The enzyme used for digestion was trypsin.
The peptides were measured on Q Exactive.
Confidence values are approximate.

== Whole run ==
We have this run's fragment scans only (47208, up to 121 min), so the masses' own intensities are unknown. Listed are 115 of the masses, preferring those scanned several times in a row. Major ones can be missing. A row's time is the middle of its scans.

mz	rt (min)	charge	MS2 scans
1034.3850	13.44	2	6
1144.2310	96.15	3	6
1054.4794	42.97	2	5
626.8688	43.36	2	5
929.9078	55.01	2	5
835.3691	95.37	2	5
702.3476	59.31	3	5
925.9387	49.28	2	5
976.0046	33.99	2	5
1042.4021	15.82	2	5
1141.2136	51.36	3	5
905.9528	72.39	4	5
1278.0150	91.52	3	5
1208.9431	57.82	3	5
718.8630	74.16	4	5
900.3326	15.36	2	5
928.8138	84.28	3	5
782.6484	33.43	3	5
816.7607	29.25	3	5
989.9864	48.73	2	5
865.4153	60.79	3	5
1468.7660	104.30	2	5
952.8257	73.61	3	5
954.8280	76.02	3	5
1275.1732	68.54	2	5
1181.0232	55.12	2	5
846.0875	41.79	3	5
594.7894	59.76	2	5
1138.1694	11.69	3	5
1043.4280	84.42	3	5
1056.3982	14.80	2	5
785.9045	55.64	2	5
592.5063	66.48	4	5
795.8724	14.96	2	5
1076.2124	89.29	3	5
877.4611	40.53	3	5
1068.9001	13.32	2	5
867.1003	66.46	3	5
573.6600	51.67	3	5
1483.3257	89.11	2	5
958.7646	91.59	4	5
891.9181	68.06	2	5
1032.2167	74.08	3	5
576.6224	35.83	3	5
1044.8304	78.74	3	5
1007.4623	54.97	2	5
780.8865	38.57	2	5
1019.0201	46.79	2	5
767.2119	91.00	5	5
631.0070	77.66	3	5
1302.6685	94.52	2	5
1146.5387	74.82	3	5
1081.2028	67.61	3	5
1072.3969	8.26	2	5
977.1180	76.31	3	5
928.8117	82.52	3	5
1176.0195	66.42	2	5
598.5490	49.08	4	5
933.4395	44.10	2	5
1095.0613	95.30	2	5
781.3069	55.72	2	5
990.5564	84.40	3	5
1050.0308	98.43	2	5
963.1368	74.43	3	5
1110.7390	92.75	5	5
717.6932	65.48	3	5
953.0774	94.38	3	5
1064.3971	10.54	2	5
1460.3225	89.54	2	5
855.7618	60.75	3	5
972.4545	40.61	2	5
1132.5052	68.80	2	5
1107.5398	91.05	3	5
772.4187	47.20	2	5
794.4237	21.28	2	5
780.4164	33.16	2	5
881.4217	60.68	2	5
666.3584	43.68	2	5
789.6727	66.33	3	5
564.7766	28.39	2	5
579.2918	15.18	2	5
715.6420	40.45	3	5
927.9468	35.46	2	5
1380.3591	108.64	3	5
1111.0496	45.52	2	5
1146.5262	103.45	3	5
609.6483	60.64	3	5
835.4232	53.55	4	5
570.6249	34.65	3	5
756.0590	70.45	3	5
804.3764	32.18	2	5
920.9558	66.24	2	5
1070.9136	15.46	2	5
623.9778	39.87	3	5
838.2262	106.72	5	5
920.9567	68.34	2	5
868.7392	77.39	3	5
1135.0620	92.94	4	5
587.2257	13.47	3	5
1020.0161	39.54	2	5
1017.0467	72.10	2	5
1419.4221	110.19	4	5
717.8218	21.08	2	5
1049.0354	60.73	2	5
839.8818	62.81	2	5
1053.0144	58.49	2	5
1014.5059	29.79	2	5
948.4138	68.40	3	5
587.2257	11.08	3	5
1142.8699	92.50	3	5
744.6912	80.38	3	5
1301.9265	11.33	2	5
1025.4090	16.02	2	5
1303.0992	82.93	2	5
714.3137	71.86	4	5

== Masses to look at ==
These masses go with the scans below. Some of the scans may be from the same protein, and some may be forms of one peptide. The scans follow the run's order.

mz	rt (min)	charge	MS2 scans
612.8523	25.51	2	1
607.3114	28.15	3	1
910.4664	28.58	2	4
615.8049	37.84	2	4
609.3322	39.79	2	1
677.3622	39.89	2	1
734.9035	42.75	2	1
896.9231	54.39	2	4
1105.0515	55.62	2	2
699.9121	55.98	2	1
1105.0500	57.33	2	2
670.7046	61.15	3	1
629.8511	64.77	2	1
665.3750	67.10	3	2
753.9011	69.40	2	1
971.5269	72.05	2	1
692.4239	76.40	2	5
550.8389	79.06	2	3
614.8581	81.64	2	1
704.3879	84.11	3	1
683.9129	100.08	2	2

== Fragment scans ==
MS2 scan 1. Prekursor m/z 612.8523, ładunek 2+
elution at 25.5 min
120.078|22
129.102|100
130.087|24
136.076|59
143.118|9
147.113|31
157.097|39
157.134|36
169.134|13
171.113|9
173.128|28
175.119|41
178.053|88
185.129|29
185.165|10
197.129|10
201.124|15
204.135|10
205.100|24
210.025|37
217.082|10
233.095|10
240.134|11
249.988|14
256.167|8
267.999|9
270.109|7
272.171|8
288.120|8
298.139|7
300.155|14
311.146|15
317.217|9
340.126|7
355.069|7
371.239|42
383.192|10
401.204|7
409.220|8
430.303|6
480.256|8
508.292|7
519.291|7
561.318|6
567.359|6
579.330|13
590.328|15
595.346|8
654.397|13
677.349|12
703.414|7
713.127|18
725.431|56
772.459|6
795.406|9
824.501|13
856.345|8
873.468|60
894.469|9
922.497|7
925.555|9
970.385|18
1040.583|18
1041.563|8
ID: LADTVASHLAVK (0.99)
Annotation:
120.078|22 (unknown)
129.102|100 (y1-H2O)
130.087|24 (y1-NH3)
136.076|59 (unknown)
143.118|9 (unknown)
147.113|31 (y1)
157.097|39 (unknown)
157.134|36 (a2)
169.134|13 (unknown)
171.113|9 (unknown)
173.128|28 (unknown)
175.119|41 (unknown)
178.053|88 (unknown)
185.129|29 (b2)
185.165|10 (unknown)
197.129|10 (unknown)
201.124|15 (unknown)
204.135|10 (unknown)
205.100|24 (unknown)
210.025|37 (unknown)
217.082|10 (unknown)
233.095|10 (unknown)
240.134|11 (unknown)
249.988|14 (unknown)
256.167|8 (unknown)
267.999|9 (unknown)
270.109|7 (int(ADT-H2O))
272.171|8 (unknown)
288.120|8 (int(ADT))
298.139|7 (unknown)
300.155|14 (b3)
311.146|15 (unknown)
317.217|9 (y3)
340.126|7 (unknown)
355.069|7 (unknown)
371.239|42 (unknown)
383.192|10 (b4-H2O)
401.204|7 (b4)
409.220|8 (int(ASHL))
430.303|6 (y4)
480.256|8 (unknown)
508.292|7 (unknown)
519.291|7 (unknown)
561.318|6 (unknown)
567.359|6 (y5)
579.330|13 (unknown)
590.328|15 (unknown)
595.346|8 (unknown)
654.397|13 (y6)
677.349|12 (unknown)
703.414|7 (unknown)
713.127|18 (unknown)
725.431|56 (y7)
772.459|6 (unknown)
795.406|9 (b8)
824.501|13 (y8)
856.345|8 (unknown)
873.468|60 (unknown)
894.469|9 (unknown)
922.497|7 (unknown)
925.555|9 (y9)
970.385|18 (unknown)
1040.583|18 (y10)
1041.563|8 (unknown)

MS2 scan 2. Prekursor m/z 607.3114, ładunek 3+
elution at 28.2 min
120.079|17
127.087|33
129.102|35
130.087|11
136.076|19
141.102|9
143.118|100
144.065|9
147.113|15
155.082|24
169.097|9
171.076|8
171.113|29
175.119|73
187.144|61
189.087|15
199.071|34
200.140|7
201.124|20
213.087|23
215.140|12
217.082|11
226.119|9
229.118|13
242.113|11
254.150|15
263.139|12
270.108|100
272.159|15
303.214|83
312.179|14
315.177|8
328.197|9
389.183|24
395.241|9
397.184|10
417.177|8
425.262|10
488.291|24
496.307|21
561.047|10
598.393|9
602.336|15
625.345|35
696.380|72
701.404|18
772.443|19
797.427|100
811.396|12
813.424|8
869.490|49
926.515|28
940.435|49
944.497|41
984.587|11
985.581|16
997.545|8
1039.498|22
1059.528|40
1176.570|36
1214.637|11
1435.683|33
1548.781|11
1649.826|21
ID: GITISTAHVEYETKN(deam)R (0.95)
Annotation:
120.079|17 (unknown)
127.087|33 (unknown)
129.102|35 (unknown)
130.087|11 (unknown)
136.076|19 (Y immonium)
141.102|9 (unknown)
143.118|100 (a2)
144.065|9 (unknown)
147.113|15 (unknown)
155.082|24 (unknown)
169.097|9 (unknown)
171.076|8 (unknown)
171.113|29 (b2)
175.119|73 (y1)
187.144|61 (unknown)
189.087|15 (unknown)
199.071|34 (unknown)
200.140|7 (unknown)
201.124|20 (unknown)
213.087|23 (unknown)
215.140|12 (unknown)
217.082|11 (unknown)
226.119|9 (unknown)
229.118|13 (unknown)
242.113|11 (unknown)
254.150|15 (b3-H2O)
263.139|12 (unknown)
270.108|100 (unknown)
272.159|15 (b3)
303.214|83 (unknown)
312.179|14 (unknown)
315.177|8 (unknown)
328.197|9 (unknown)
389.183|24 (unknown)
395.241|9 (unknown)
397.184|10 (int(STAH))
417.177|8 (unknown)
425.262|10 (unknown)
488.291|24 (unknown)
496.307|21 (unknown)
561.047|10 (unknown)
598.393|9 (unknown)
602.336|15 (unknown)
625.345|35 (unknown)
696.380|72 (unknown)
701.404|18 (unknown)
772.443|19 (unknown)
797.427|100 (unknown)
811.396|12 (y6)
813.424|8 (unknown)
869.490|49 (unknown)
926.515|28 (unknown)
940.435|49 (y7)
944.497|41 (unknown)
984.587|11 (unknown)
985.581|16 (unknown)
997.545|8 (unknown)
1039.498|22 (y8)
1059.528|40 (unknown)
1176.570|36 (y9)
1214.637|11 (unknown)
1435.683|33 (y12)
1548.781|11 (y13)
1649.826|21 (y14)

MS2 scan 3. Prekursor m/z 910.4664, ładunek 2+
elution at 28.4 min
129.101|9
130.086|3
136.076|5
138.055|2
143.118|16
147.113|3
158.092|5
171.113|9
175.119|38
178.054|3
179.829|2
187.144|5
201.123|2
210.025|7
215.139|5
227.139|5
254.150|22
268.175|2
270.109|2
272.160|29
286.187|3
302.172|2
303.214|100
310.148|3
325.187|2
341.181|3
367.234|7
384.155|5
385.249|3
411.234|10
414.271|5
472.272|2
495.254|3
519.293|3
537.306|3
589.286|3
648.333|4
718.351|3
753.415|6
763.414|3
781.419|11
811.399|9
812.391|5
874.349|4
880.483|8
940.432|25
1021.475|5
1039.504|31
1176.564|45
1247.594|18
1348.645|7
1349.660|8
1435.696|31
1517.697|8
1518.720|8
The same neutral mass as scan 2, in a different charge state and at about the same time. The peaks in common include scan 2's b2, b3, y1, y6, y7, y8, y9 and y12.
ID: GITISTAHVEYETKN(deam)R (0.90); else GITISTAHVEYETN(deam)KR (0.05)
Annotation (top candidate):
129.101|9 (unknown)
130.086|3 (unknown)
136.076|5 (Y immonium)
138.055|2 (unknown)
143.118|16 (a2)
147.113|3 (unknown)
158.092|5 (y1-NH3)
171.113|9 (b2)
175.119|38 (y1)
178.054|3 (unknown)
179.829|2 (unknown)
187.144|5 (int(IT-CO))
201.123|2 (int(IS))
210.025|7 (unknown)
215.139|5 (int(IT))
227.139|5 (unknown)
254.150|22 (b3-H2O)
268.175|2 (unknown)
270.109|2 (unknown)
272.160|29 (b3)
286.187|3 (unknown)
302.172|2 (int(TIS))
303.214|100 (unknown)
310.148|3 (unknown)
325.187|2 (unknown)
341.181|3 (unknown)
367.234|7 (b4-H2O)
384.155|5 (unknown)
385.249|3 (b4)
411.234|10 (unknown)
414.271|5 (unknown)
472.272|2 (b5)
495.254|3 (unknown)
519.293|3 (y4)
537.306|3 (unknown)
589.286|3 (unknown)
648.333|4 (y5)
718.351|3 (y12^2)
753.415|6 (unknown)
763.414|3 (b8-H2O)
781.419|11 (b8)
811.399|9 (y6)
812.391|5 (unknown)
874.349|4 (unknown)
880.483|8 (b9)
940.432|25 (y7)
1021.475|5 (y8-H2O)
1039.504|31 (y8)
1176.564|45 (y9)
1247.594|18 (y10)
1348.645|7 (y11)
1349.660|8 (unknown)
1435.696|31 (y12)
1517.697|8 (unknown)
1518.720|8 (unknown)

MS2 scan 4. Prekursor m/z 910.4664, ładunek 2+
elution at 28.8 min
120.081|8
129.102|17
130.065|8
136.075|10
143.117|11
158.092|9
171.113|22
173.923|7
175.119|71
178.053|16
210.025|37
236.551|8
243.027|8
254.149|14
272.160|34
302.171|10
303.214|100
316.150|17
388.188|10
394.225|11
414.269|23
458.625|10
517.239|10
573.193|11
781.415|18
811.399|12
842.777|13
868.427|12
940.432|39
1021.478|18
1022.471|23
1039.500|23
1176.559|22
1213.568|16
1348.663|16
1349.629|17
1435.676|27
The same precursor as scan 3 and at about the same time. Shared peaks include that scan's b8, y1, y6, y7, y8, y9, y11 and y12.
ID: GITISTAHVEYETKN(deam)R (0.98)
Annotation:
120.081|8 (unknown)
129.102|17 (unknown)
130.065|8 (unknown)
136.075|10 (Y immonium)
143.117|11 (a2)
158.092|9 (y1-NH3)
171.113|22 (b2)
173.923|7 (unknown)
175.119|71 (y1)
178.053|16 (unknown)
210.025|37 (unknown)
236.551|8 (unknown)
243.027|8 (unknown)
254.149|14 (b3-H2O)
272.160|34 (b3)
302.171|10 (int(TIS))
303.214|100 (unknown)
316.150|17 (unknown)
388.188|10 (unknown)
394.225|11 (unknown)
414.269|23 (unknown)
458.625|10 (unknown)
517.239|10 (unknown)
573.193|11 (unknown)
781.415|18 (b8)
811.399|12 (y6)
842.777|13 (unknown)
868.427|12 (unknown)
940.432|39 (y7)
1021.478|18 (y8-H2O)
1022.471|23 (y8-NH3)
1039.500|23 (y8)
1176.559|22 (y9)
1213.568|16 (unknown)
1348.663|16 (y11)
1349.629|17 (unknown)
1435.676|27 (y12)

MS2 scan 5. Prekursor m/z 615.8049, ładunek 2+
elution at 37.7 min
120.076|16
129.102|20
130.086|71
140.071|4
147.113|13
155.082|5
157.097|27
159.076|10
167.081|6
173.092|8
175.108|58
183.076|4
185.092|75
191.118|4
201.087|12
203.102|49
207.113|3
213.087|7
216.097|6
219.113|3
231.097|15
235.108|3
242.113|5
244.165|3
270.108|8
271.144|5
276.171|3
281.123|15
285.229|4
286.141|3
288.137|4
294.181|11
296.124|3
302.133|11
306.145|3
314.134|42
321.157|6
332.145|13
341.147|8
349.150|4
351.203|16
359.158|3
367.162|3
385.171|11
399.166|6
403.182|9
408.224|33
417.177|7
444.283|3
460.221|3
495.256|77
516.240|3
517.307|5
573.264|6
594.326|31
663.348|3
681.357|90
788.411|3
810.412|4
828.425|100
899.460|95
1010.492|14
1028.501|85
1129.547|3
ID: TTEAHRAAAM(ox)R (0.40)
Annotation:
120.076|16 (unknown)
129.102|20 (unknown)
130.086|71 (unknown)
140.071|4 (unknown)
147.113|13 (unknown)
155.082|5 (unknown)
157.097|27 (unknown)
159.076|10 (unknown)
167.081|6 (unknown)
173.092|8 (int(EA-CO))
175.108|58 (a2)
183.076|4 (int(EA-H2O))
185.092|75 (b2-H2O)
191.118|4 (unknown)
201.087|12 (int(EA))
203.102|49 (b2)
207.113|3 (unknown)
213.087|7 (int(TE-H2O))
216.097|6 (unknown)
219.113|3 (unknown)
231.097|15 (int(TE))
235.108|3 (unknown)
242.113|5 (unknown)
244.165|3 (unknown)
270.108|8 (unknown)
271.144|5 (unknown)
276.171|3 (unknown)
281.123|15 (unknown)
285.229|4 (unknown)
286.141|3 (unknown)
288.137|4 (unknown)
294.181|11 (unknown)
296.124|3 (unknown)
302.133|11 (int(TEA))
306.145|3 (unknown)
314.134|42 (b3-H2O)
321.157|6 (unknown)
332.145|13 (b3)
341.147|8 (unknown)
349.150|4 (unknown)
351.203|16 (unknown)
359.158|3 (unknown)
367.162|3 (unknown)
385.171|11 (b4-H2O)
399.166|6 (unknown)
403.182|9 (b4)
408.224|33 (unknown)
417.177|7 (unknown)
444.283|3 (unknown)
460.221|3 (unknown)
495.256|77 (unknown)
516.240|3 (unknown)
517.307|5 (unknown)
573.264|6 (unknown)
594.326|31 (unknown)
663.348|3 (unknown)
681.357|90 (unknown)
788.411|3 (unknown)
810.412|4 (unknown)
828.425|100 (y7)
899.460|95 (y8)
1010.492|14 (y9-H2O)
1028.501|85 (y9)
1129.547|3 (y10)

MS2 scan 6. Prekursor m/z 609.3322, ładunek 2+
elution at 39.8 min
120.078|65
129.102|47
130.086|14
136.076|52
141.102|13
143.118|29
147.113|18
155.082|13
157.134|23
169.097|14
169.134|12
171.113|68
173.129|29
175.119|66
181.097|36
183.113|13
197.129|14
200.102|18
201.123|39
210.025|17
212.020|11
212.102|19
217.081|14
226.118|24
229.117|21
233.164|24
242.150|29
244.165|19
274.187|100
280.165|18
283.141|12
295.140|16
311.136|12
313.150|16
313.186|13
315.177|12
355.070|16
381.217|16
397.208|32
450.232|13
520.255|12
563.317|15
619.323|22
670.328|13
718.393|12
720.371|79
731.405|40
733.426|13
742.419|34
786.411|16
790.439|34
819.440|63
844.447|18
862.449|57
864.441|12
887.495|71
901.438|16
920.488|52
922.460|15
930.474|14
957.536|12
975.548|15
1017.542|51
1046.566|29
ID: LSPTVTVMDVR (0.99)
Annotation:
120.078|65 (unknown)
129.102|47 (unknown)
130.086|14 (unknown)
136.076|52 (unknown)
141.102|13 (unknown)
143.118|29 (unknown)
147.113|18 (unknown)
155.082|13 (unknown)
157.134|23 (unknown)
169.097|14 (unknown)
169.134|12 (unknown)
171.113|68 (unknown)
173.129|29 (a2)
175.119|66 (y1)
181.097|36 (unknown)
183.113|13 (b2-H2O)
197.129|14 (unknown)
200.102|18 (unknown)
201.123|39 (b2)
210.025|17 (unknown)
212.020|11 (unknown)
212.102|19 (unknown)
217.081|14 (unknown)
226.118|24 (unknown)
229.117|21 (unknown)
233.164|24 (unknown)
242.150|29 (unknown)
244.165|19 (unknown)
274.187|100 (y2)
280.165|18 (b3-H2O)
283.141|12 (unknown)
295.140|16 (unknown)
311.136|12 (unknown)
313.150|16 (unknown)
313.186|13 (unknown)
315.177|12 (unknown)
355.070|16 (unknown)
381.217|16 (b4-H2O)
397.208|32 (unknown)
450.232|13 (unknown)
520.255|12 (y4)
563.317|15 (unknown)
619.323|22 (y5)
670.328|13 (unknown)
718.393|12 (unknown)
720.371|79 (y6)
731.405|40 (unknown)
733.426|13 (unknown)
742.419|34 (unknown)
786.411|16 (unknown)
790.439|34 (unknown)
819.440|63 (y7)
844.447|18 (unknown)
862.449|57 (unknown)
864.441|12 (unknown)
887.495|71 (unknown)
901.438|16 (unknown)
920.488|52 (y8)
922.460|15 (unknown)
930.474|14 (unknown)
957.536|12 (unknown)
975.548|15 (unknown)
1017.542|51 (y9)
1046.566|29 (unknown)

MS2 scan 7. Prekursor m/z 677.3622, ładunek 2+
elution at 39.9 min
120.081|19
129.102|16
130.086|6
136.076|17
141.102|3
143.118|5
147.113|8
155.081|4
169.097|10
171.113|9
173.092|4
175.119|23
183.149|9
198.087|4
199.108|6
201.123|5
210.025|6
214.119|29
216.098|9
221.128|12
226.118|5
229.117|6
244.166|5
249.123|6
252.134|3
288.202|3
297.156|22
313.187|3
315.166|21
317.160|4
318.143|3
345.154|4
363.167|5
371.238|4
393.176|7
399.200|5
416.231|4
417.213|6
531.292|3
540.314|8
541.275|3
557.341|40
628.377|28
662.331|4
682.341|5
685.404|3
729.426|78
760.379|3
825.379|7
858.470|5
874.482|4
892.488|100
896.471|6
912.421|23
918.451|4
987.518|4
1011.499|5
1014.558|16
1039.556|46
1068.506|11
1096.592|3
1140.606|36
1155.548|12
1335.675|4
ID: VNTFYTAPTAIR (0.99)
Annotation:
120.081|19 (F immonium)
129.102|16 (unknown)
130.086|6 (unknown)
136.076|17 (Y immonium)
141.102|3 (int(AP-CO))
143.118|5 (unknown)
147.113|8 (unknown)
155.081|4 (int(TA-H2O))
169.097|10 (int(AP))
171.113|9 (int(PT-CO))
173.092|4 (int(TA))
175.119|23 (y1)
183.149|9 (unknown)
198.087|4 (int(NT-H2O))
199.108|6 (int(PT))
201.123|5 (unknown)
210.025|6 (unknown)
214.119|29 (b2)
216.098|9 (int(NT))
221.128|12 (int(TF-CO))
226.118|5 (unknown)
229.117|6 (unknown)
244.166|5 (unknown)
249.123|6 (int(TF))
252.134|3 (unknown)
288.202|3 (y2)
297.156|22 (b3-H2O)
313.187|3 (unknown)
315.166|21 (b3)
317.160|4 (unknown)
318.143|3 (unknown)
345.154|4 (int(NTF-H2O))
363.167|5 (int(NTF))
371.238|4 (unknown)
393.176|7 (unknown)
399.200|5 (unknown)
416.231|4 (unknown)
417.213|6 (unknown)
531.292|3 (unknown)
540.314|8 (y5-NH3)
541.275|3 (unknown)
557.341|40 (y5)
628.377|28 (y6)
662.331|4 (unknown)
682.341|5 (unknown)
685.404|3 (unknown)
729.426|78 (y7)
760.379|3 (unknown)
825.379|7 (unknown)
858.470|5 (unknown)
874.482|4 (y8-H2O)
892.488|100 (y8)
896.471|6 (unknown)
912.421|23 (unknown)
918.451|4 (unknown)
987.518|4 (unknown)
1011.499|5 (unknown)
1014.558|16 (unknown)
1039.556|46 (y9)
1068.506|11 (unknown)
1096.592|3 (unknown)
1140.606|36 (y10)
1155.548|12 (unknown)
1335.675|4 (unknown)

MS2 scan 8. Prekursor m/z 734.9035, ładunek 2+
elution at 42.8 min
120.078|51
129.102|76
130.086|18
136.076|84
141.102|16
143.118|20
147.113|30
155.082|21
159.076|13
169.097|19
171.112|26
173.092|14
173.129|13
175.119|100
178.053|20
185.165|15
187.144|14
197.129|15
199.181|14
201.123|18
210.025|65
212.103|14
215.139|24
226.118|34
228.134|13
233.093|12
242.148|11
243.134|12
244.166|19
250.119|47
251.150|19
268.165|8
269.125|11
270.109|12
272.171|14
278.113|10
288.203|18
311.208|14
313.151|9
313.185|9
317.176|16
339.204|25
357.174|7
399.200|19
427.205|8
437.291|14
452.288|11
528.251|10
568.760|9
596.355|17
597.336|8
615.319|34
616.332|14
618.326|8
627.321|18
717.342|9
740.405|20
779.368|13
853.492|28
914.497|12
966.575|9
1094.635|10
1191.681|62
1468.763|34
ID: NYPGAILIVTHDR (0.99)
Annotation:
120.078|51 (unknown)
129.102|76 (unknown)
130.086|18 (unknown)
136.076|84 (Y immonium)
141.102|16 (unknown)
143.118|20 (unknown)
147.113|30 (unknown)
155.082|21 (unknown)
159.076|13 (unknown)
169.097|19 (unknown)
171.112|26 (unknown)
173.092|14 (unknown)
173.129|13 (unknown)
175.119|100 (y1)
178.053|20 (unknown)
185.165|15 (unknown)
187.144|14 (unknown)
197.129|15 (unknown)
199.181|14 (unknown)
201.123|18 (unknown)
210.025|65 (unknown)
212.103|14 (unknown)
215.139|24 (unknown)
226.118|34 (int(PGA))
228.134|13 (unknown)
233.093|12 (unknown)
242.148|11 (int(GAI))
243.134|12 (unknown)
244.166|19 (unknown)
250.119|47 (a2)
251.150|19 (unknown)
268.165|8 (unknown)
269.125|11 (unknown)
270.109|12 (unknown)
272.171|14 (unknown)
278.113|10 (b2)
288.203|18 (unknown)
311.208|14 (unknown)
313.151|9 (unknown)
313.185|9 (unknown)
317.176|16 (unknown)
339.204|25 (int(PGAI))
357.174|7 (unknown)
399.200|19 (unknown)
427.205|8 (y3)
437.291|14 (unknown)
452.288|11 (int(PGAIL))
528.251|10 (y4)
568.760|9 (unknown)
596.355|17 (y11^2)
597.336|8 (unknown)
615.319|34 (unknown)
616.332|14 (unknown)
618.326|8 (unknown)
627.321|18 (y5)
717.342|9 (unknown)
740.405|20 (y6)
779.368|13 (unknown)
853.492|28 (y7)
914.497|12 (unknown)
966.575|9 (y8)
1094.635|10 (y10)
1191.681|62 (y11)
1468.763|34 (unknown)

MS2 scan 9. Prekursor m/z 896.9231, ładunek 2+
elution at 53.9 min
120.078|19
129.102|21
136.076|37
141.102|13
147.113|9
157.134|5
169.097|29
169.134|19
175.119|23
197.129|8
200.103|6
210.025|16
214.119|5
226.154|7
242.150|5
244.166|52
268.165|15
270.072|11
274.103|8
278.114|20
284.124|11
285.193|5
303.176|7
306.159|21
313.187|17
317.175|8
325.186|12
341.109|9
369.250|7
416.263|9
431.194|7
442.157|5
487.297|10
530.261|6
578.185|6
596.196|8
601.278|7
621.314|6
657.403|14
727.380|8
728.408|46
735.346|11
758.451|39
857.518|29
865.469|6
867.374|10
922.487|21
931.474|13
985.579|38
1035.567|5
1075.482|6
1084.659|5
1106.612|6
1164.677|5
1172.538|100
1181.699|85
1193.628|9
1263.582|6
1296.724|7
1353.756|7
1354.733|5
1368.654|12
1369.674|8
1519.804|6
ID: GGYFPVPPQDSVQDMR (0.90)
Annotation:
120.078|19 (unknown)
129.102|21 (unknown)
136.076|37 (Y immonium)
141.102|13 (unknown)
147.113|9 (unknown)
157.134|5 (unknown)
169.097|29 (unknown)
169.134|19 (unknown)
175.119|23 (y1)
197.129|8 (unknown)
200.103|6 (unknown)
210.025|16 (unknown)
214.119|5 (unknown)
226.154|7 (unknown)
242.150|5 (unknown)
244.166|52 (unknown)
268.165|15 (unknown)
270.072|11 (unknown)
274.103|8 (unknown)
278.114|20 (b3)
284.124|11 (unknown)
285.193|5 (unknown)
303.176|7 (unknown)
306.159|21 (y2)
313.187|17 (unknown)
317.175|8 (unknown)
325.186|12 (unknown)
341.109|9 (unknown)
369.250|7 (unknown)
416.263|9 (unknown)
431.194|7 (unknown)
442.157|5 (unknown)
487.297|10 (unknown)
530.261|6 (unknown)
578.185|6 (unknown)
596.196|8 (unknown)
601.278|7 (unknown)
621.314|6 (unknown)
657.403|14 (unknown)
727.380|8 (unknown)
728.408|46 (unknown)
735.346|11 (y6)
758.451|39 (unknown)
857.518|29 (unknown)
865.469|6 (unknown)
867.374|10 (unknown)
922.487|21 (unknown)
931.474|13 (unknown)
985.579|38 (unknown)
1035.567|5 (unknown)
1075.482|6 (y9)
1084.659|5 (unknown)
1106.612|6 (unknown)
1164.677|5 (unknown)
1172.538|100 (y10)
1181.699|85 (unknown)
1193.628|9 (unknown)
1263.582|6 (unknown)
1296.724|7 (unknown)
1353.756|7 (unknown)
1354.733|5 (unknown)
1368.654|12 (y12)
1369.674|8 (unknown)
1519.804|6 (unknown)

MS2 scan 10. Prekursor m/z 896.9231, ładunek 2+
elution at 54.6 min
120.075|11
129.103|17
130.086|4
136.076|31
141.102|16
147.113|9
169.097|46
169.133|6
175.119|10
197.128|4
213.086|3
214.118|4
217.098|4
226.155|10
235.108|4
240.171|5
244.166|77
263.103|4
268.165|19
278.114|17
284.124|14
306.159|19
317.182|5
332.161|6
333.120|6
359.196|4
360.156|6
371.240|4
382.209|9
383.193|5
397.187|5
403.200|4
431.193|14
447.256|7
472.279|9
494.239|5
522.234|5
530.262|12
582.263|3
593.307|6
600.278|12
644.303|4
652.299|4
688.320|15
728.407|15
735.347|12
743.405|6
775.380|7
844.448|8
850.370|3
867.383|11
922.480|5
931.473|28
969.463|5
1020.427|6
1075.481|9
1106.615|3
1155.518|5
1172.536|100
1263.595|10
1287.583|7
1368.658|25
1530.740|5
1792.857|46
Same precursor as scan 9. The peaks in common include that scan's b3, y1, y2, y6, y9, y10 and y12.
ID: GGYFPVPPQDSVQDMR (0.99)
Annotation:
120.075|11 (unknown)
129.103|17 (unknown)
130.086|4 (unknown)
136.076|31 (Y immonium)
141.102|16 (unknown)
147.113|9 (unknown)
169.097|46 (unknown)
169.133|6 (unknown)
175.119|10 (y1)
197.128|4 (unknown)
213.086|3 (unknown)
214.118|4 (unknown)
217.098|4 (unknown)
226.155|10 (unknown)
235.108|4 (unknown)
240.171|5 (unknown)
244.166|77 (unknown)
263.103|4 (unknown)
268.165|19 (unknown)
278.114|17 (b3)
284.124|14 (unknown)
306.159|19 (y2)
317.182|5 (unknown)
332.161|6 (unknown)
333.120|6 (unknown)
359.196|4 (unknown)
360.156|6 (unknown)
371.240|4 (unknown)
382.209|9 (unknown)
383.193|5 (unknown)
397.187|5 (unknown)
403.200|4 (unknown)
431.193|14 (unknown)
447.256|7 (unknown)
472.279|9 (unknown)
494.239|5 (a5)
522.234|5 (b5)
530.262|12 (unknown)
582.263|3 (unknown)
593.307|6 (unknown)
600.278|12 (unknown)
644.303|4 (unknown)
652.299|4 (unknown)
688.320|15 (unknown)
728.407|15 (unknown)
735.347|12 (y6)
743.405|6 (unknown)
775.380|7 (unknown)
844.448|8 (unknown)
850.370|3 (y7)
867.383|11 (unknown)
922.480|5 (unknown)
931.473|28 (unknown)
969.463|5 (unknown)
1020.427|6 (unknown)
1075.481|9 (y9)
1106.615|3 (unknown)
1155.518|5 (y10-NH3)
1172.536|100 (y10)
1263.595|10 (unknown)
1287.583|7 (unknown)
1368.658|25 (y12)
1530.740|5 (unknown)
1792.857|46 (unknown)

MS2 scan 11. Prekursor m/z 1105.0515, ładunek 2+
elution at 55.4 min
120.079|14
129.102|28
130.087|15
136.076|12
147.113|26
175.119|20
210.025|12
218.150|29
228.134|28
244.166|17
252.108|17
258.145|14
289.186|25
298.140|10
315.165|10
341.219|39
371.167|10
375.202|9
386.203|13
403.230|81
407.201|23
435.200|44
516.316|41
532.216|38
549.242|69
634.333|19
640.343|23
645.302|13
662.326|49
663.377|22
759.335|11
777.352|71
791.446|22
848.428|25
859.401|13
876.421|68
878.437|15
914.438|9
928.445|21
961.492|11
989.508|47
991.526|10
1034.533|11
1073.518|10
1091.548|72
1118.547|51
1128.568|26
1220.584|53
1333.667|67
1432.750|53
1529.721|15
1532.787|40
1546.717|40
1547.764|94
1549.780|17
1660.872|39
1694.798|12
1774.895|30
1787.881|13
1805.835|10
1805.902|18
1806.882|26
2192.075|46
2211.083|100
ID: NIIELYENT(fo)RAEGFGAEVR (0.25)
Annotation:
120.079|14 (F immonium)
129.102|28 (unknown)
130.087|15 (unknown)
136.076|12 (Y immonium)
147.113|26 (unknown)
175.119|20 (y1)
210.025|12 (unknown)
218.150|29 (unknown)
228.134|28 (b2)
244.166|17 (unknown)
252.108|17 (unknown)
258.145|14 (unknown)
289.186|25 (unknown)
298.140|10 (unknown)
315.165|10 (unknown)
341.219|39 (b3)
371.167|10 (unknown)
375.202|9 (unknown)
386.203|13 (y3-NH3)
403.230|81 (y3)
407.201|23 (unknown)
435.200|44 (unknown)
516.316|41 (unknown)
532.216|38 (unknown)
549.242|69 (unknown)
634.333|19 (unknown)
640.343|23 (unknown)
645.302|13 (unknown)
662.326|49 (unknown)
663.377|22 (unknown)
759.335|11 (unknown)
777.352|71 (unknown)
791.446|22 (unknown)
848.428|25 (unknown)
859.401|13 (b15-H2O^2)
876.421|68 (unknown)
878.437|15 (unknown)
914.438|9 (unknown)
928.445|21 (unknown)
961.492|11 (unknown)
989.508|47 (b8)
991.526|10 (unknown)
1034.533|11 (unknown)
1073.518|10 (unknown)
1091.548|72 (y10)
1118.547|51 (b9)
1128.568|26 (unknown)
1220.584|53 (y11)
1333.667|67 (unknown)
1432.750|53 (unknown)
1529.721|15 (unknown)
1532.787|40 (unknown)
1546.717|40 (unknown)
1547.764|94 (unknown)
1549.780|17 (unknown)
1660.872|39 (unknown)
1694.798|12 (unknown)
1774.895|30 (unknown)
1787.881|13 (unknown)
1805.835|10 (unknown)
1805.902|18 (unknown)
1806.882|26 (b16)
2192.075|46 (unknown)
2211.083|100 (unknown)

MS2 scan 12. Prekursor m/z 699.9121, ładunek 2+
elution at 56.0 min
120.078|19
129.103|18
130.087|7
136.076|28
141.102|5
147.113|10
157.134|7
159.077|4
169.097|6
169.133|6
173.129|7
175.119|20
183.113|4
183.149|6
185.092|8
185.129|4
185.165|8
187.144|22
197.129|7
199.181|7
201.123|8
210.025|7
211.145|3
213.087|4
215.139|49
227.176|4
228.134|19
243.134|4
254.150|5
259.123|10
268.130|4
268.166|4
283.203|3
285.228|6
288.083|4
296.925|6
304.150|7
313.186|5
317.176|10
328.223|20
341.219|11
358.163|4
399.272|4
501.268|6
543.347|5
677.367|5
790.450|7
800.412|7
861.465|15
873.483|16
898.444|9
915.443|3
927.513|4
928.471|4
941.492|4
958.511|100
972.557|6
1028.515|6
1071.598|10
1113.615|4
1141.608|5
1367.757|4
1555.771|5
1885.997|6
ID: TLIIPPQLGYGAR (0.90)
Annotation:
120.078|19 (unknown)
129.103|18 (unknown)
130.087|7 (unknown)
136.076|28 (Y immonium)
141.102|5 (unknown)
147.113|10 (unknown)
157.134|7 (unknown)
159.077|4 (unknown)
169.097|6 (unknown)
169.133|6 (unknown)
173.129|7 (unknown)
175.119|20 (y1)
183.113|4 (unknown)
183.149|6 (int(IP-CO))
185.092|8 (unknown)
185.129|4 (unknown)
185.165|8 (unknown)
187.144|22 (a2)
197.129|7 (b2-H2O)
199.181|7 (int(LI-CO))
201.123|8 (unknown)
210.025|7 (unknown)
211.145|3 (int(IP))
213.087|4 (unknown)
215.139|49 (b2)
227.176|4 (int(LI))
228.134|19 (unknown)
243.134|4 (unknown)
254.150|5 (unknown)
259.123|10 (unknown)
268.130|4 (unknown)
268.166|4 (unknown)
283.203|3 (unknown)
285.228|6 (unknown)
288.083|4 (unknown)
296.925|6 (unknown)
304.150|7 (unknown)
313.186|5 (unknown)
317.176|10 (unknown)
328.223|20 (b3)
341.219|11 (unknown)
358.163|4 (unknown)
399.272|4 (unknown)
501.268|6 (unknown)
543.347|5 (unknown)
677.367|5 (unknown)
790.450|7 (unknown)
800.412|7 (unknown)
861.465|15 (y8)
873.483|16 (unknown)
898.444|9 (unknown)
915.443|3 (unknown)
927.513|4 (unknown)
928.471|4 (unknown)
941.492|4 (y9-NH3)
958.511|100 (y9)
972.557|6 (unknown)
1028.515|6 (unknown)
1071.598|10 (y10)
1113.615|4 (unknown)
1141.608|5 (unknown)
1367.757|4 (unknown)
1555.771|5 (unknown)
1885.997|6 (unknown)

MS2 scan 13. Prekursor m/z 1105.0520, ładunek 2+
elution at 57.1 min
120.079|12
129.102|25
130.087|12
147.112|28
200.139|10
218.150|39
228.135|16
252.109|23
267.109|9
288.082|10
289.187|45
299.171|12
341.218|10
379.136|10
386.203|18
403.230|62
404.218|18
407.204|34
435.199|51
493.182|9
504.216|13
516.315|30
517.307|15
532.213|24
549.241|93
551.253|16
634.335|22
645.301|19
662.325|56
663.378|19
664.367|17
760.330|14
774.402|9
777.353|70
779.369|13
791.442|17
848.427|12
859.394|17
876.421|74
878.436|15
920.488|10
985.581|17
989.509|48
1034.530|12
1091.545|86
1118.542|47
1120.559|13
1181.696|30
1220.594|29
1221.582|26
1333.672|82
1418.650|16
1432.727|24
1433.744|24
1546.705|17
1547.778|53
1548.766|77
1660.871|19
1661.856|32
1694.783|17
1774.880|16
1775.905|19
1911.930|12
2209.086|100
ID: no confident match

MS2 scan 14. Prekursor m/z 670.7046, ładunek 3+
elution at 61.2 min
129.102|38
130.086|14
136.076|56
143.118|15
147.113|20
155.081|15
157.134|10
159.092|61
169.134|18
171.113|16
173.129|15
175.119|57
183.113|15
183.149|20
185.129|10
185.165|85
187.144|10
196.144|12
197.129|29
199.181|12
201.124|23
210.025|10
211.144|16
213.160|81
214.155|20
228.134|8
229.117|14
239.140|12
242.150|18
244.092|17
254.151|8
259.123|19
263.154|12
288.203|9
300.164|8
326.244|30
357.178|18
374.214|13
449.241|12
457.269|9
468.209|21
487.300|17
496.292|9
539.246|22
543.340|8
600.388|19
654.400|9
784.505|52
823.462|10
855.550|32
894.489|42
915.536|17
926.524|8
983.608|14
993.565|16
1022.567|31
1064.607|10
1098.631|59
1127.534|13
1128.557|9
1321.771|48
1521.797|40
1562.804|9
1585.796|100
ID: VIIVPGYGM(ox)AVAQAQHALR (0.95)
Annotation:
129.102|38 (unknown)
130.086|14 (unknown)
136.076|56 (Y immonium)
143.118|15 (unknown)
147.113|20 (unknown)
155.081|15 (unknown)
157.134|10 (unknown)
159.092|61 (unknown)
169.134|18 (unknown)
171.113|16 (unknown)
173.129|15 (unknown)
175.119|57 (y1)
183.113|15 (unknown)
183.149|20 (unknown)
185.129|10 (unknown)
185.165|85 (a2)
187.144|10 (unknown)
196.144|12 (unknown)
197.129|29 (unknown)
199.181|12 (unknown)
201.124|23 (unknown)
210.025|10 (unknown)
211.144|16 (unknown)
213.160|81 (b2)
214.155|20 (unknown)
228.134|8 (unknown)
229.117|14 (unknown)
239.140|12 (unknown)
242.150|18 (int(AVA))
244.092|17 (unknown)
254.151|8 (int(VPG))
259.123|19 (unknown)
263.154|12 (unknown)
288.203|9 (y2)
300.164|8 (unknown)
326.244|30 (b3)
357.178|18 (unknown)
374.214|13 (unknown)
449.241|12 (unknown)
457.269|9 (unknown)
468.209|21 (unknown)
487.300|17 (unknown)
496.292|9 (y4)
539.246|22 (unknown)
543.340|8 (unknown)
600.388|19 (unknown)
654.400|9 (unknown)
784.505|52 (unknown)
823.462|10 (y7)
855.550|32 (unknown)
894.489|42 (y8)
915.536|17 (unknown)
926.524|8 (unknown)
983.608|14 (unknown)
993.565|16 (y9)
1022.567|31 (unknown)
1064.607|10 (y10)
1098.631|59 (unknown)
1127.534|13 (unknown)
1128.557|9 (unknown)
1321.771|48 (unknown)
1521.797|40 (y15-CH4SO)
1562.804|9 (unknown)
1585.796|100 (y15)

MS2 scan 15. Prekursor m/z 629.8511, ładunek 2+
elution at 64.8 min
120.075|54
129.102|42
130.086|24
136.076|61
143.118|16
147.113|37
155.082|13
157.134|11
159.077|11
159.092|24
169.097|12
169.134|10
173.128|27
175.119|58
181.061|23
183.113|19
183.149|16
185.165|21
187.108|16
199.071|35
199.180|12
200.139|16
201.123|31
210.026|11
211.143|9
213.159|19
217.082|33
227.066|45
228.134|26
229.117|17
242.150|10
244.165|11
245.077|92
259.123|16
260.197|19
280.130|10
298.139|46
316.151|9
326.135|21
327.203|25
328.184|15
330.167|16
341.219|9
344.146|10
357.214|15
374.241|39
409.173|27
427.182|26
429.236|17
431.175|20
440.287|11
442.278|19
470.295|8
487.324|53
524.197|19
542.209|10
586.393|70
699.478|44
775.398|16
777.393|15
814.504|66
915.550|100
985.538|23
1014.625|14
ID: EDVTDIVLNIK (0.99)
Annotation:
120.075|54 (unknown)
129.102|42 (y1-H2O)
130.086|24 (y1-NH3)
136.076|61 (unknown)
143.118|16 (unknown)
147.113|37 (y1)
155.082|13 (unknown)
157.134|11 (unknown)
159.077|11 (unknown)
159.092|24 (unknown)
169.097|12 (unknown)
169.134|10 (unknown)
173.128|27 (int(VT-CO))
175.119|58 (unknown)
181.061|23 (unknown)
183.113|19 (int(VT-H2O))
183.149|16 (unknown)
185.165|21 (int(IV-CO))
187.108|16 (unknown)
199.071|35 (unknown)
199.180|12 (unknown)
200.139|16 (int(LN-CO))
201.123|31 (int(VT))
210.026|11 (unknown)
211.143|9 (unknown)
213.159|19 (int(IV))
217.082|33 (a2)
227.066|45 (b2-H2O)
228.134|26 (int(LN))
229.117|17 (int(DI))
242.150|10 (unknown)
244.165|11 (unknown)
245.077|92 (b2)
259.123|16 (unknown)
260.197|19 (y2)
280.130|10 (unknown)
298.139|46 (unknown)
316.151|9 (a3)
326.135|21 (b3-H2O)
327.203|25 (int(VLN))
328.184|15 (int(DIV))
330.167|16 (int(TDI))
341.219|9 (int(LNI))
344.146|10 (b3)
357.214|15 (y3-NH3)
374.241|39 (y3)
409.173|27 (unknown)
427.182|26 (b4-H2O)
429.236|17 (int(VTDI))
431.175|20 (int(DVTD))
440.287|11 (int(IVLN))
442.278|19 (unknown)
470.295|8 (y4-NH3)
487.324|53 (y4)
524.197|19 (unknown)
542.209|10 (b5-H2O)
586.393|70 (y5)
699.478|44 (y6)
775.398|16 (unknown)
777.393|15 (unknown)
814.504|66 (y7)
915.550|100 (y8)
985.538|23 (unknown)
1014.625|14 (y9)

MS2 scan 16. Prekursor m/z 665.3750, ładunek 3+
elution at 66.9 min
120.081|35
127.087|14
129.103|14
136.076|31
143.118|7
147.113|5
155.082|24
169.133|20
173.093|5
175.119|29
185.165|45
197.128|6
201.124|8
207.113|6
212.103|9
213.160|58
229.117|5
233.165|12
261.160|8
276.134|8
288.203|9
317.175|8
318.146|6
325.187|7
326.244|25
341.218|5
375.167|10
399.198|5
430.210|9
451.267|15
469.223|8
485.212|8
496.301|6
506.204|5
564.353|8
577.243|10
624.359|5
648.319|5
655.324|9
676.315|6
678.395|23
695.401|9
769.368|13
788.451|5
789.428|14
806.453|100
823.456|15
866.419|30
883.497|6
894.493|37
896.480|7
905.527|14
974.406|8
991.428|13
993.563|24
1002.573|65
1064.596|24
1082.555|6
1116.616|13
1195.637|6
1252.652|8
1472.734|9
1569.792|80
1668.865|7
Relative to scan 14, this peptide measures about 15.99 Da lighter. Recurring here: scan 14's b3, y1, y2, y4, y7, y8, y9 and y10. Shifted by that mass: scan 14's y15 to 1569.79.
ID: VIIVPGYGMAVAQAQHALR (0.99)
Annotation:
120.081|35 (unknown)
127.087|14 (int(PG-CO))
129.103|14 (unknown)
136.076|31 (Y immonium)
143.118|7 (unknown)
147.113|5 (unknown)
155.082|24 (int(PG))
169.133|20 (int(VP-CO))
173.093|5 (unknown)
175.119|29 (y1)
185.165|45 (a2)
197.128|6 (int(VP))
201.124|8 (unknown)
207.113|6 (unknown)
212.103|9 (unknown)
213.160|58 (b2)
229.117|5 (unknown)
233.165|12 (unknown)
261.160|8 (unknown)
276.134|8 (unknown)
288.203|9 (y2)
317.175|8 (unknown)
318.146|6 (int(PGY))
325.187|7 (unknown)
326.244|25 (b3)
341.218|5 (unknown)
375.167|10 (int(PGYG))
399.198|5 (int(AQAQ))
430.210|9 (unknown)
451.267|15 (unknown)
469.223|8 (unknown)
485.212|8 (unknown)
496.301|6 (y4)
506.204|5 (int(PGYGM))
564.353|8 (unknown)
577.243|10 (int(PGYGMA))
624.359|5 (y5)
648.319|5 (unknown)
655.324|9 (unknown)
676.315|6 (unknown)
678.395|23 (unknown)
695.401|9 (y6)
769.368|13 (unknown)
788.451|5 (unknown)
789.428|14 (unknown)
806.453|100 (unknown)
823.456|15 (y7)
866.419|30 (unknown)
883.497|6 (unknown)
894.493|37 (y8)
896.480|7 (unknown)
905.527|14 (unknown)
974.406|8 (unknown)
991.428|13 (unknown)
993.563|24 (y9)
1002.573|65 (unknown)
1064.596|24 (y10)
1082.555|6 (unknown)
1116.616|13 (unknown)
1195.637|6 (y11)
1252.652|8 (y12)
1472.734|9 (y14)
1569.792|80 (y15)
1668.865|7 (y16)

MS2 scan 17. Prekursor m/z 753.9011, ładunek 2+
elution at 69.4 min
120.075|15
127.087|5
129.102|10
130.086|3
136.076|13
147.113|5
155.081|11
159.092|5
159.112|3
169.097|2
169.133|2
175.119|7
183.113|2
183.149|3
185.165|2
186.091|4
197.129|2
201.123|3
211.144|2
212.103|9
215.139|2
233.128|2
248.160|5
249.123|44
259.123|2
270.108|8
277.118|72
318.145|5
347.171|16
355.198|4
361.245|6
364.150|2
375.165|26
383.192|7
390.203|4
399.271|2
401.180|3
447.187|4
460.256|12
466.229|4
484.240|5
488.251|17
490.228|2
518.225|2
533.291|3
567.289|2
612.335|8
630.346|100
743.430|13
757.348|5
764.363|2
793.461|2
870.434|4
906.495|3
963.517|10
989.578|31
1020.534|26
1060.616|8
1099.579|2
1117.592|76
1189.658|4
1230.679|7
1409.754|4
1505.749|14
ID: PGYEAPVLLAYSAR (0.90)
Annotation:
120.075|15 (unknown)
127.087|5 (a2)
129.102|10 (unknown)
130.086|3 (unknown)
136.076|13 (Y immonium)
147.113|5 (unknown)
155.081|11 (b2)
159.092|5 (unknown)
159.112|3 (unknown)
169.097|2 (unknown)
169.133|2 (unknown)
175.119|7 (y1)
183.113|2 (unknown)
183.149|3 (unknown)
185.165|2 (unknown)
186.091|4 (unknown)
197.129|2 (unknown)
201.123|3 (unknown)
211.144|2 (unknown)
212.103|9 (unknown)
215.139|2 (unknown)
233.128|2 (unknown)
248.160|5 (unknown)
249.123|44 (unknown)
259.123|2 (unknown)
270.108|8 (unknown)
277.118|72 (unknown)
318.145|5 (b3)
347.171|16 (unknown)
355.198|4 (unknown)
361.245|6 (unknown)
364.150|2 (unknown)
375.165|26 (unknown)
383.192|7 (unknown)
390.203|4 (unknown)
399.271|2 (unknown)
401.180|3 (unknown)
447.187|4 (b4)
460.256|12 (unknown)
466.229|4 (unknown)
484.240|5 (unknown)
488.251|17 (unknown)
490.228|2 (a5)
518.225|2 (b5)
533.291|3 (unknown)
567.289|2 (y5)
612.335|8 (unknown)
630.346|100 (unknown)
743.430|13 (unknown)
757.348|5 (unknown)
764.363|2 (unknown)
793.461|2 (y7)
870.434|4 (unknown)
906.495|3 (unknown)
963.517|10 (unknown)
989.578|31 (y9)
1020.534|26 (unknown)
1060.616|8 (y10)
1099.579|2 (unknown)
1117.592|76 (unknown)
1189.658|4 (y11)
1230.679|7 (unknown)
1409.754|4 (y13)
1505.749|14 (unknown)

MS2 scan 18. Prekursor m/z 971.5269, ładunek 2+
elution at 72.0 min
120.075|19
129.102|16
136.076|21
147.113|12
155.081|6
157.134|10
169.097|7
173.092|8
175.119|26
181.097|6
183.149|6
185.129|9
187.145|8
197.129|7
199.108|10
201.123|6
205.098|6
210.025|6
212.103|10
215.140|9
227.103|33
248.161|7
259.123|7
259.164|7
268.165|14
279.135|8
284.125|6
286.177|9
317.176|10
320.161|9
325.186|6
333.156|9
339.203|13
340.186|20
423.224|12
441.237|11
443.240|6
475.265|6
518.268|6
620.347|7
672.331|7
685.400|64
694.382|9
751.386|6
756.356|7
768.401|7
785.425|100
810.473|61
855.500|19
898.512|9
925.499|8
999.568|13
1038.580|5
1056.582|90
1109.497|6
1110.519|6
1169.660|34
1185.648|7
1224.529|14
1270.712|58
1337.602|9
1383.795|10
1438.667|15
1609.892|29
ID: FGQPEITLGTIPGIGGTQR (0.99)
Annotation:
120.075|19 (unknown)
129.102|16 (unknown)
136.076|21 (unknown)
147.113|12 (unknown)
155.081|6 (int(PG))
157.134|10 (unknown)
169.097|7 (unknown)
173.092|8 (unknown)
175.119|26 (y1)
181.097|6 (unknown)
183.149|6 (unknown)
185.129|9 (unknown)
187.145|8 (int(IT-CO))
197.129|7 (int(IT-H2O))
199.108|10 (int(PE-CO))
201.123|6 (unknown)
205.098|6 (b2)
210.025|6 (unknown)
212.103|10 (unknown)
215.140|9 (int(IT))
227.103|33 (int(PE))
248.161|7 (unknown)
259.123|7 (unknown)
259.164|7 (unknown)
268.165|14 (int(IPG))
279.135|8 (unknown)
284.125|6 (unknown)
286.177|9 (unknown)
317.176|10 (unknown)
320.161|9 (unknown)
325.186|6 (int(PGIG))
333.156|9 (b3)
339.203|13 (unknown)
340.186|20 (int(PEI))
423.224|12 (unknown)
441.237|11 (int(PEIT))
443.240|6 (y4-H2O)
475.265|6 (unknown)
518.268|6 (y5)
620.347|7 (unknown)
672.331|7 (b6)
685.400|64 (unknown)
694.382|9 (unknown)
751.386|6 (unknown)
756.356|7 (b7-NH3)
768.401|7 (y8-NH3)
785.425|100 (y8)
810.473|61 (unknown)
855.500|19 (unknown)
898.512|9 (y9)
925.499|8 (unknown)
999.568|13 (y10)
1038.580|5 (y11-H2O)
1056.582|90 (y11)
1109.497|6 (unknown)
1110.519|6 (unknown)
1169.660|34 (y12)
1185.648|7 (unknown)
1224.529|14 (unknown)
1270.712|58 (y13)
1337.602|9 (unknown)
1383.795|10 (y14)
1438.667|15 (unknown)
1609.892|29 (y16)

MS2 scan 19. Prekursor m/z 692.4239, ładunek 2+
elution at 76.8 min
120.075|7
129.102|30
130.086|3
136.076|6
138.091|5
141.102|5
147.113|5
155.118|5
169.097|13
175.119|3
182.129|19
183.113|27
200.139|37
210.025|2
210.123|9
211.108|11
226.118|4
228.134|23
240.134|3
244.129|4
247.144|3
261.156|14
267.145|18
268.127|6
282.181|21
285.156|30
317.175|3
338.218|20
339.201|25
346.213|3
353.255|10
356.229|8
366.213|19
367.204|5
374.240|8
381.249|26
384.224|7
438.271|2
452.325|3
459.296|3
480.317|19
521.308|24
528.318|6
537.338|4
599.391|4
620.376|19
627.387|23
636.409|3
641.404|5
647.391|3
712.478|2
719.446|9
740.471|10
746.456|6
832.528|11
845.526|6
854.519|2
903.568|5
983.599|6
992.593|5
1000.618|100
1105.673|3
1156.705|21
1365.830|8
ID: QVGVPALVVFLNK (0.99)
Annotation:
120.075|7 (unknown)
129.102|30 (y1-H2O)
130.086|3 (y1-NH3)
136.076|6 (unknown)
138.091|5 (unknown)
141.102|5 (int(PA-CO))
147.113|5 (y1)
155.118|5 (unknown)
169.097|13 (int(PA))
175.119|3 (unknown)
182.129|19 (unknown)
183.113|27 (unknown)
200.139|37 (a2)
210.025|2 (unknown)
210.123|9 (b2-H2O)
211.108|11 (b2-NH3)
226.118|4 (unknown)
228.134|23 (b2)
240.134|3 (unknown)
244.129|4 (y2-NH3)
247.144|3 (int(VF))
261.156|14 (y2)
267.145|18 (b3-H2O)
268.127|6 (b3-NH3)
282.181|21 (int(PAL))
285.156|30 (b3)
317.175|3 (unknown)
338.218|20 (unknown)
339.201|25 (unknown)
346.213|3 (int(VVF))
353.255|10 (unknown)
356.229|8 (y3-H2O)
366.213|19 (b4-H2O)
367.204|5 (unknown)
374.240|8 (y3)
381.249|26 (int(VPAL))
384.224|7 (b4)
438.271|2 (unknown)
452.325|3 (unknown)
459.296|3 (int(LVVF))
480.317|19 (int(PALVV))
521.308|24 (y4)
528.318|6 (unknown)
537.338|4 (unknown)
599.391|4 (unknown)
620.376|19 (y5)
627.387|23 (int(PALVVF))
636.409|3 (unknown)
641.404|5 (unknown)
647.391|3 (b7-H2O)
712.478|2 (unknown)
719.446|9 (y6)
740.471|10 (unknown)
746.456|6 (b8-H2O)
832.528|11 (y7)
845.526|6 (b9-H2O)
854.519|2 (unknown)
903.568|5 (y8)
983.599|6 (y9-NH3)
992.593|5 (b10-H2O)
1000.618|100 (y9)
1105.673|3 (b11-H2O)
1156.705|21 (y11)
1365.830|8 (unknown)

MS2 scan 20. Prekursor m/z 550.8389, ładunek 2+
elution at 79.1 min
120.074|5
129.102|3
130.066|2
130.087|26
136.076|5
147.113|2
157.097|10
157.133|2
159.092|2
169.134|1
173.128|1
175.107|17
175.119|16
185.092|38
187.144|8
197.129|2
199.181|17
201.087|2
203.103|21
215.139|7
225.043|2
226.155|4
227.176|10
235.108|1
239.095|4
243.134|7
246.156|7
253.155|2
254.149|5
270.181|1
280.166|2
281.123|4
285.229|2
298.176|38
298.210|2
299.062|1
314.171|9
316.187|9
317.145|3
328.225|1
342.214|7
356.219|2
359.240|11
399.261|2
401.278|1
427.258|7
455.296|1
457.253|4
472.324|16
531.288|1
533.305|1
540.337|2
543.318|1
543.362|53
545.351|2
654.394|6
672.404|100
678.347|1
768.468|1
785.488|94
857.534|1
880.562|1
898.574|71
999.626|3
ID: TTLLEAILAR (0.99)
Annotation:
120.074|5 (unknown)
129.102|3 (unknown)
130.066|2 (unknown)
130.087|26 (unknown)
136.076|5 (unknown)
147.113|2 (unknown)
157.097|10 (unknown)
157.133|2 (unknown)
159.092|2 (unknown)
169.134|1 (unknown)
173.128|1 (unknown)
175.107|17 (a2)
175.119|16 (y1)
185.092|38 (b2-H2O)
187.144|8 (int(TL-CO))
197.129|2 (int(TL-H2O))
199.181|17 (int(LL-CO))
201.087|2 (int(EA))
203.103|21 (b2)
215.139|7 (int(TL))
225.043|2 (unknown)
226.155|4 (unknown)
227.176|10 (int(LL))
235.108|1 (unknown)
239.095|4 (unknown)
243.134|7 (int(LE))
246.156|7 (y2)
253.155|2 (unknown)
254.149|5 (unknown)
270.181|1 (unknown)
280.166|2 (unknown)
281.123|4 (unknown)
285.229|2 (unknown)
298.176|38 (b3-H2O)
298.210|2 (unknown)
299.062|1 (unknown)
314.171|9 (int(LEA))
316.187|9 (b3)
317.145|3 (unknown)
328.225|1 (int(TLL))
342.214|7 (y3-NH3)
356.219|2 (int(LLE))
359.240|11 (y3)
399.261|2 (unknown)
401.278|1 (unknown)
427.258|7 (int(LLEA))
455.296|1 (y4-NH3)
457.253|4 (unknown)
472.324|16 (y4)
531.288|1 (unknown)
533.305|1 (unknown)
540.337|2 (unknown)
543.318|1 (unknown)
543.362|53 (y5)
545.351|2 (unknown)
654.394|6 (y6-H2O)
672.404|100 (y6)
678.347|1 (unknown)
768.468|1 (y7-NH3)
785.488|94 (y7)
857.534|1 (unknown)
880.562|1 (y8-H2O)
898.574|71 (y8)
999.626|3 (y9)

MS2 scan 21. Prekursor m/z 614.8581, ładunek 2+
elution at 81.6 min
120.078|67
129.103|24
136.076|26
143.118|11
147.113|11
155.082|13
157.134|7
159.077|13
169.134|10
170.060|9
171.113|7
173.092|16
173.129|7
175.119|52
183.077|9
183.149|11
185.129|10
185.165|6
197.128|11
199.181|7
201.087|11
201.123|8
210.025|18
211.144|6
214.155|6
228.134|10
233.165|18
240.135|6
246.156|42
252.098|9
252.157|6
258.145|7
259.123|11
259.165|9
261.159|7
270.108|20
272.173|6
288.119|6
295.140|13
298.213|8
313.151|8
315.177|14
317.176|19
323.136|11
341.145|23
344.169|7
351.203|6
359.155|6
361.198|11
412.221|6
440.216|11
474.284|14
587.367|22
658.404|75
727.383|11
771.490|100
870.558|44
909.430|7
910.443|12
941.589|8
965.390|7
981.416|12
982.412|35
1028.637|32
ID: Q(deam)ASAVIAILWR (0.99)
Annotation:
120.078|67 (unknown)
129.103|24 (unknown)
136.076|26 (unknown)
143.118|11 (int(AV-CO))
147.113|11 (unknown)
155.082|13 (unknown)
157.134|7 (int(IA-CO))
159.077|13 (int(AS))
169.134|10 (unknown)
170.060|9 (unknown)
171.113|7 (int(AV))
173.092|16 (a2)
173.129|7 (unknown)
175.119|52 (y1)
183.077|9 (b2-H2O)
183.149|11 (unknown)
185.129|10 (int(IA))
185.165|6 (unknown)
197.128|11 (unknown)
199.181|7 (unknown)
201.087|11 (b2)
201.123|8 (unknown)
210.025|18 (unknown)
211.144|6 (unknown)
214.155|6 (unknown)
228.134|10 (unknown)
233.165|18 (unknown)
240.135|6 (int(SAV-H2O))
246.156|42 (unknown)
252.098|9 (unknown)
252.157|6 (unknown)
258.145|7 (int(SAV))
259.123|11 (unknown)
259.165|9 (unknown)
261.159|7 (unknown)
270.108|20 (b3-H2O)
272.173|6 (unknown)
288.119|6 (b3)
295.140|13 (unknown)
298.213|8 (int(IAI))
313.151|8 (unknown)
315.177|14 (unknown)
317.176|19 (unknown)
323.136|11 (unknown)
341.145|23 (b4-H2O)
344.169|7 (y2-NH3)
351.203|6 (unknown)
359.155|6 (b4)
361.198|11 (y2)
412.221|6 (unknown)
440.216|11 (b5-H2O)
474.284|14 (y3)
587.367|22 (y4)
658.404|75 (y5)
727.383|11 (unknown)
771.490|100 (y6)
870.558|44 (y7)
909.430|7 (unknown)
910.443|12 (unknown)
941.589|8 (y8)
965.390|7 (unknown)
981.416|12 (unknown)
982.412|35 (unknown)
1028.637|32 (y9)

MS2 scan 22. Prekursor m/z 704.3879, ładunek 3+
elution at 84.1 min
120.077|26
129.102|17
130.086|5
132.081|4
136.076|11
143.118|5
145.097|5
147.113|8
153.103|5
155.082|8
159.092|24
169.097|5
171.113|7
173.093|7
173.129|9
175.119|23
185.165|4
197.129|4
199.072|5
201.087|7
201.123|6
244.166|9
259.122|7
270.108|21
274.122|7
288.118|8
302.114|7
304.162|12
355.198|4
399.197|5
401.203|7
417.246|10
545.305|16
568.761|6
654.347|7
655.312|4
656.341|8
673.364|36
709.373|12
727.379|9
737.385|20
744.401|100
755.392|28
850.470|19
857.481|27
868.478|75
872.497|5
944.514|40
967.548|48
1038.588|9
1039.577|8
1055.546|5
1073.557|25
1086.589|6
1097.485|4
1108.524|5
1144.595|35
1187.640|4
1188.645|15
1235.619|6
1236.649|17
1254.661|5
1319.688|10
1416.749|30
ID: KPELDATLVAESIAQQLER (0.99)
Annotation:
120.077|26 (unknown)
129.102|17 (unknown)
130.086|5 (unknown)
132.081|4 (unknown)
136.076|11 (unknown)
143.118|5 (int(VA-CO))
145.097|5 (int(AT-CO))
147.113|8 (unknown)
153.103|5 (unknown)
155.082|8 (int(AT-H2O))
159.092|24 (unknown)
169.097|5 (b3-H2O^2)
171.113|7 (int(VA))
173.093|7 (int(AT))
173.129|9 (int(SI-CO))
175.119|23 (y1)
185.165|4 (unknown)
197.129|4 (unknown)
199.072|5 (unknown)
201.087|7 (int(AE))
201.123|6 (int(SI))
244.166|9 (unknown)
259.122|7 (unknown)
270.108|21 (int(DAT-H2O))
274.122|7 (unknown)
288.118|8 (int(DAT))
302.114|7 (unknown)
304.162|12 (y2)
355.198|4 (b3)
399.197|5 (unknown)
401.203|7 (int(LDAT))
417.246|10 (y3)
545.305|16 (y4)
568.761|6 (unknown)
654.347|7 (b6)
655.312|4 (unknown)
656.341|8 (y5-NH3)
673.364|36 (y5)
709.373|12 (unknown)
727.379|9 (y6-NH3)
737.385|20 (b7-H2O)
744.401|100 (y6)
755.392|28 (b7)
850.470|19 (b8-H2O)
857.481|27 (y7)
868.478|75 (b8)
872.497|5 (unknown)
944.514|40 (y8)
967.548|48 (b9)
1038.588|9 (b10)
1039.577|8 (unknown)
1055.546|5 (y9-H2O)
1073.557|25 (y9)
1086.589|6 (unknown)
1097.485|4 (unknown)
1108.524|5 (unknown)
1144.595|35 (y10)
1187.640|4 (unknown)
1188.645|15 (unknown)
1235.619|6 (unknown)
1236.649|17 (b12-H2O)
1254.661|5 (b12)
1319.688|10 (unknown)
1416.749|30 (unknown)

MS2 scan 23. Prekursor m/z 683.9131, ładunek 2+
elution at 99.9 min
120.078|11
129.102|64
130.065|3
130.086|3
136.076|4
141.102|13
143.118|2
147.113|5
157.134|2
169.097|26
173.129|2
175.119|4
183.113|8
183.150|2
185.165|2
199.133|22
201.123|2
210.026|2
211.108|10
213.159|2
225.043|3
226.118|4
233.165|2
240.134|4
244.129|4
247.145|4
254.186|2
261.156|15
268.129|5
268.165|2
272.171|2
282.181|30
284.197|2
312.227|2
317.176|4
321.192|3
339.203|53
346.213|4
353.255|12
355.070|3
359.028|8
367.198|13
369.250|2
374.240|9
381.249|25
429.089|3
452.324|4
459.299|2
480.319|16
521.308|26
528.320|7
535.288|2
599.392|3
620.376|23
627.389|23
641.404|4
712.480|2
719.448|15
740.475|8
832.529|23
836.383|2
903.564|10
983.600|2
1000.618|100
Compared with scan 19, the neutral mass is about 17.02 Da lighter. Recurring here: scan 19's y2, y3, y4, y5, y6, y7, y8 and y9. Moved by the same mass: that scan's b2 to 211.11, b3 to 268.13, b4 to 367.20.
ID: (pyro)-QVGVPALVVFLNK (0.99)
Annotation:
120.078|11 (F immonium)
129.102|64 (y1-H2O)
130.065|3 (unknown)
130.086|3 (y1-NH3)
136.076|4 (unknown)
141.102|13 (int(PA-CO))
143.118|2 (unknown)
147.113|5 (y1)
157.134|2 (unknown)
169.097|26 (int(PA))
173.129|2 (unknown)
175.119|4 (unknown)
183.113|8 (a2)
183.150|2 (unknown)
185.165|2 (int(LV-CO))
199.133|22 (unknown)
201.123|2 (unknown)
210.026|2 (unknown)
211.108|10 (b2)
213.159|2 (int(LV))
225.043|3 (unknown)
226.118|4 (unknown)
233.165|2 (unknown)
240.134|4 (a3)
244.129|4 (y2-NH3)
247.145|4 (int(VF))
254.186|2 (unknown)
261.156|15 (y2)
268.129|5 (b3)
268.165|2 (int(VPA))
272.171|2 (unknown)
282.181|30 (int(PAL))
284.197|2 (int(ALV))
312.227|2 (int(LVV))
317.176|4 (unknown)
321.192|3 (unknown)
339.203|53 (a4)
346.213|4 (int(VVF))
353.255|12 (unknown)
355.070|3 (unknown)
359.028|8 (unknown)
367.198|13 (b4)
369.250|2 (unknown)
374.240|9 (y3)
381.249|25 (int(VPAL))
429.089|3 (unknown)
452.324|4 (unknown)
459.299|2 (int(LVVF))
480.319|16 (int(PALVV))
521.308|26 (y4)
528.320|7 (unknown)
535.288|2 (b6)
599.392|3 (unknown)
620.376|23 (y5)
627.389|23 (int(PALVVF))
641.404|4 (unknown)
712.480|2 (unknown)
719.448|15 (y6)
740.475|8 (unknown)
832.529|23 (y7)
836.383|2 (unknown)
903.564|10 (y8)
983.600|2 (y9-NH3)
1000.618|100 (y9)

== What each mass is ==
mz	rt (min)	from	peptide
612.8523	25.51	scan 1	LADTVASHLAVK
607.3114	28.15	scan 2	GITISTAHVEYETKN(deam)R
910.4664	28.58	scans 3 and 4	GITISTAHVEYETKN(deam)R
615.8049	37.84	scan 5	TTEAHRAAAM(ox)R (only a guess)
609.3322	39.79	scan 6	LSPTVTVMDVR
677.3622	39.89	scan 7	VNTFYTAPTAIR
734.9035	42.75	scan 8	NYPGAILIVTHDR
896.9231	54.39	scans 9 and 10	GGYFPVPPQDSVQDMR
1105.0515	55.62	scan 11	NIIELYENT(fo)RAEGFGAEVR (only a guess)
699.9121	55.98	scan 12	TLIIPPQLGYGAR
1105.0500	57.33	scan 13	no label
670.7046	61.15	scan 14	VIIVPGYGM(ox)AVAQAQHALR
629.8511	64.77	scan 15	EDVTDIVLNIK
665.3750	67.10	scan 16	VIIVPGYGMAVAQAQHALR
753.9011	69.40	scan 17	PGYEAPVLLAYSAR
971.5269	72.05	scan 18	FGQPEITLGTIPGIGGTQR
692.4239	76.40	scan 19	QVGVPALVVFLNK
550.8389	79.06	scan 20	TTLLEAILAR
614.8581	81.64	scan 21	Q(deam)ASAVIAILWR
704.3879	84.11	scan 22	KPELDATLVAESIAQQLER
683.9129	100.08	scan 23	(pyro)-QVGVPALVVFLNK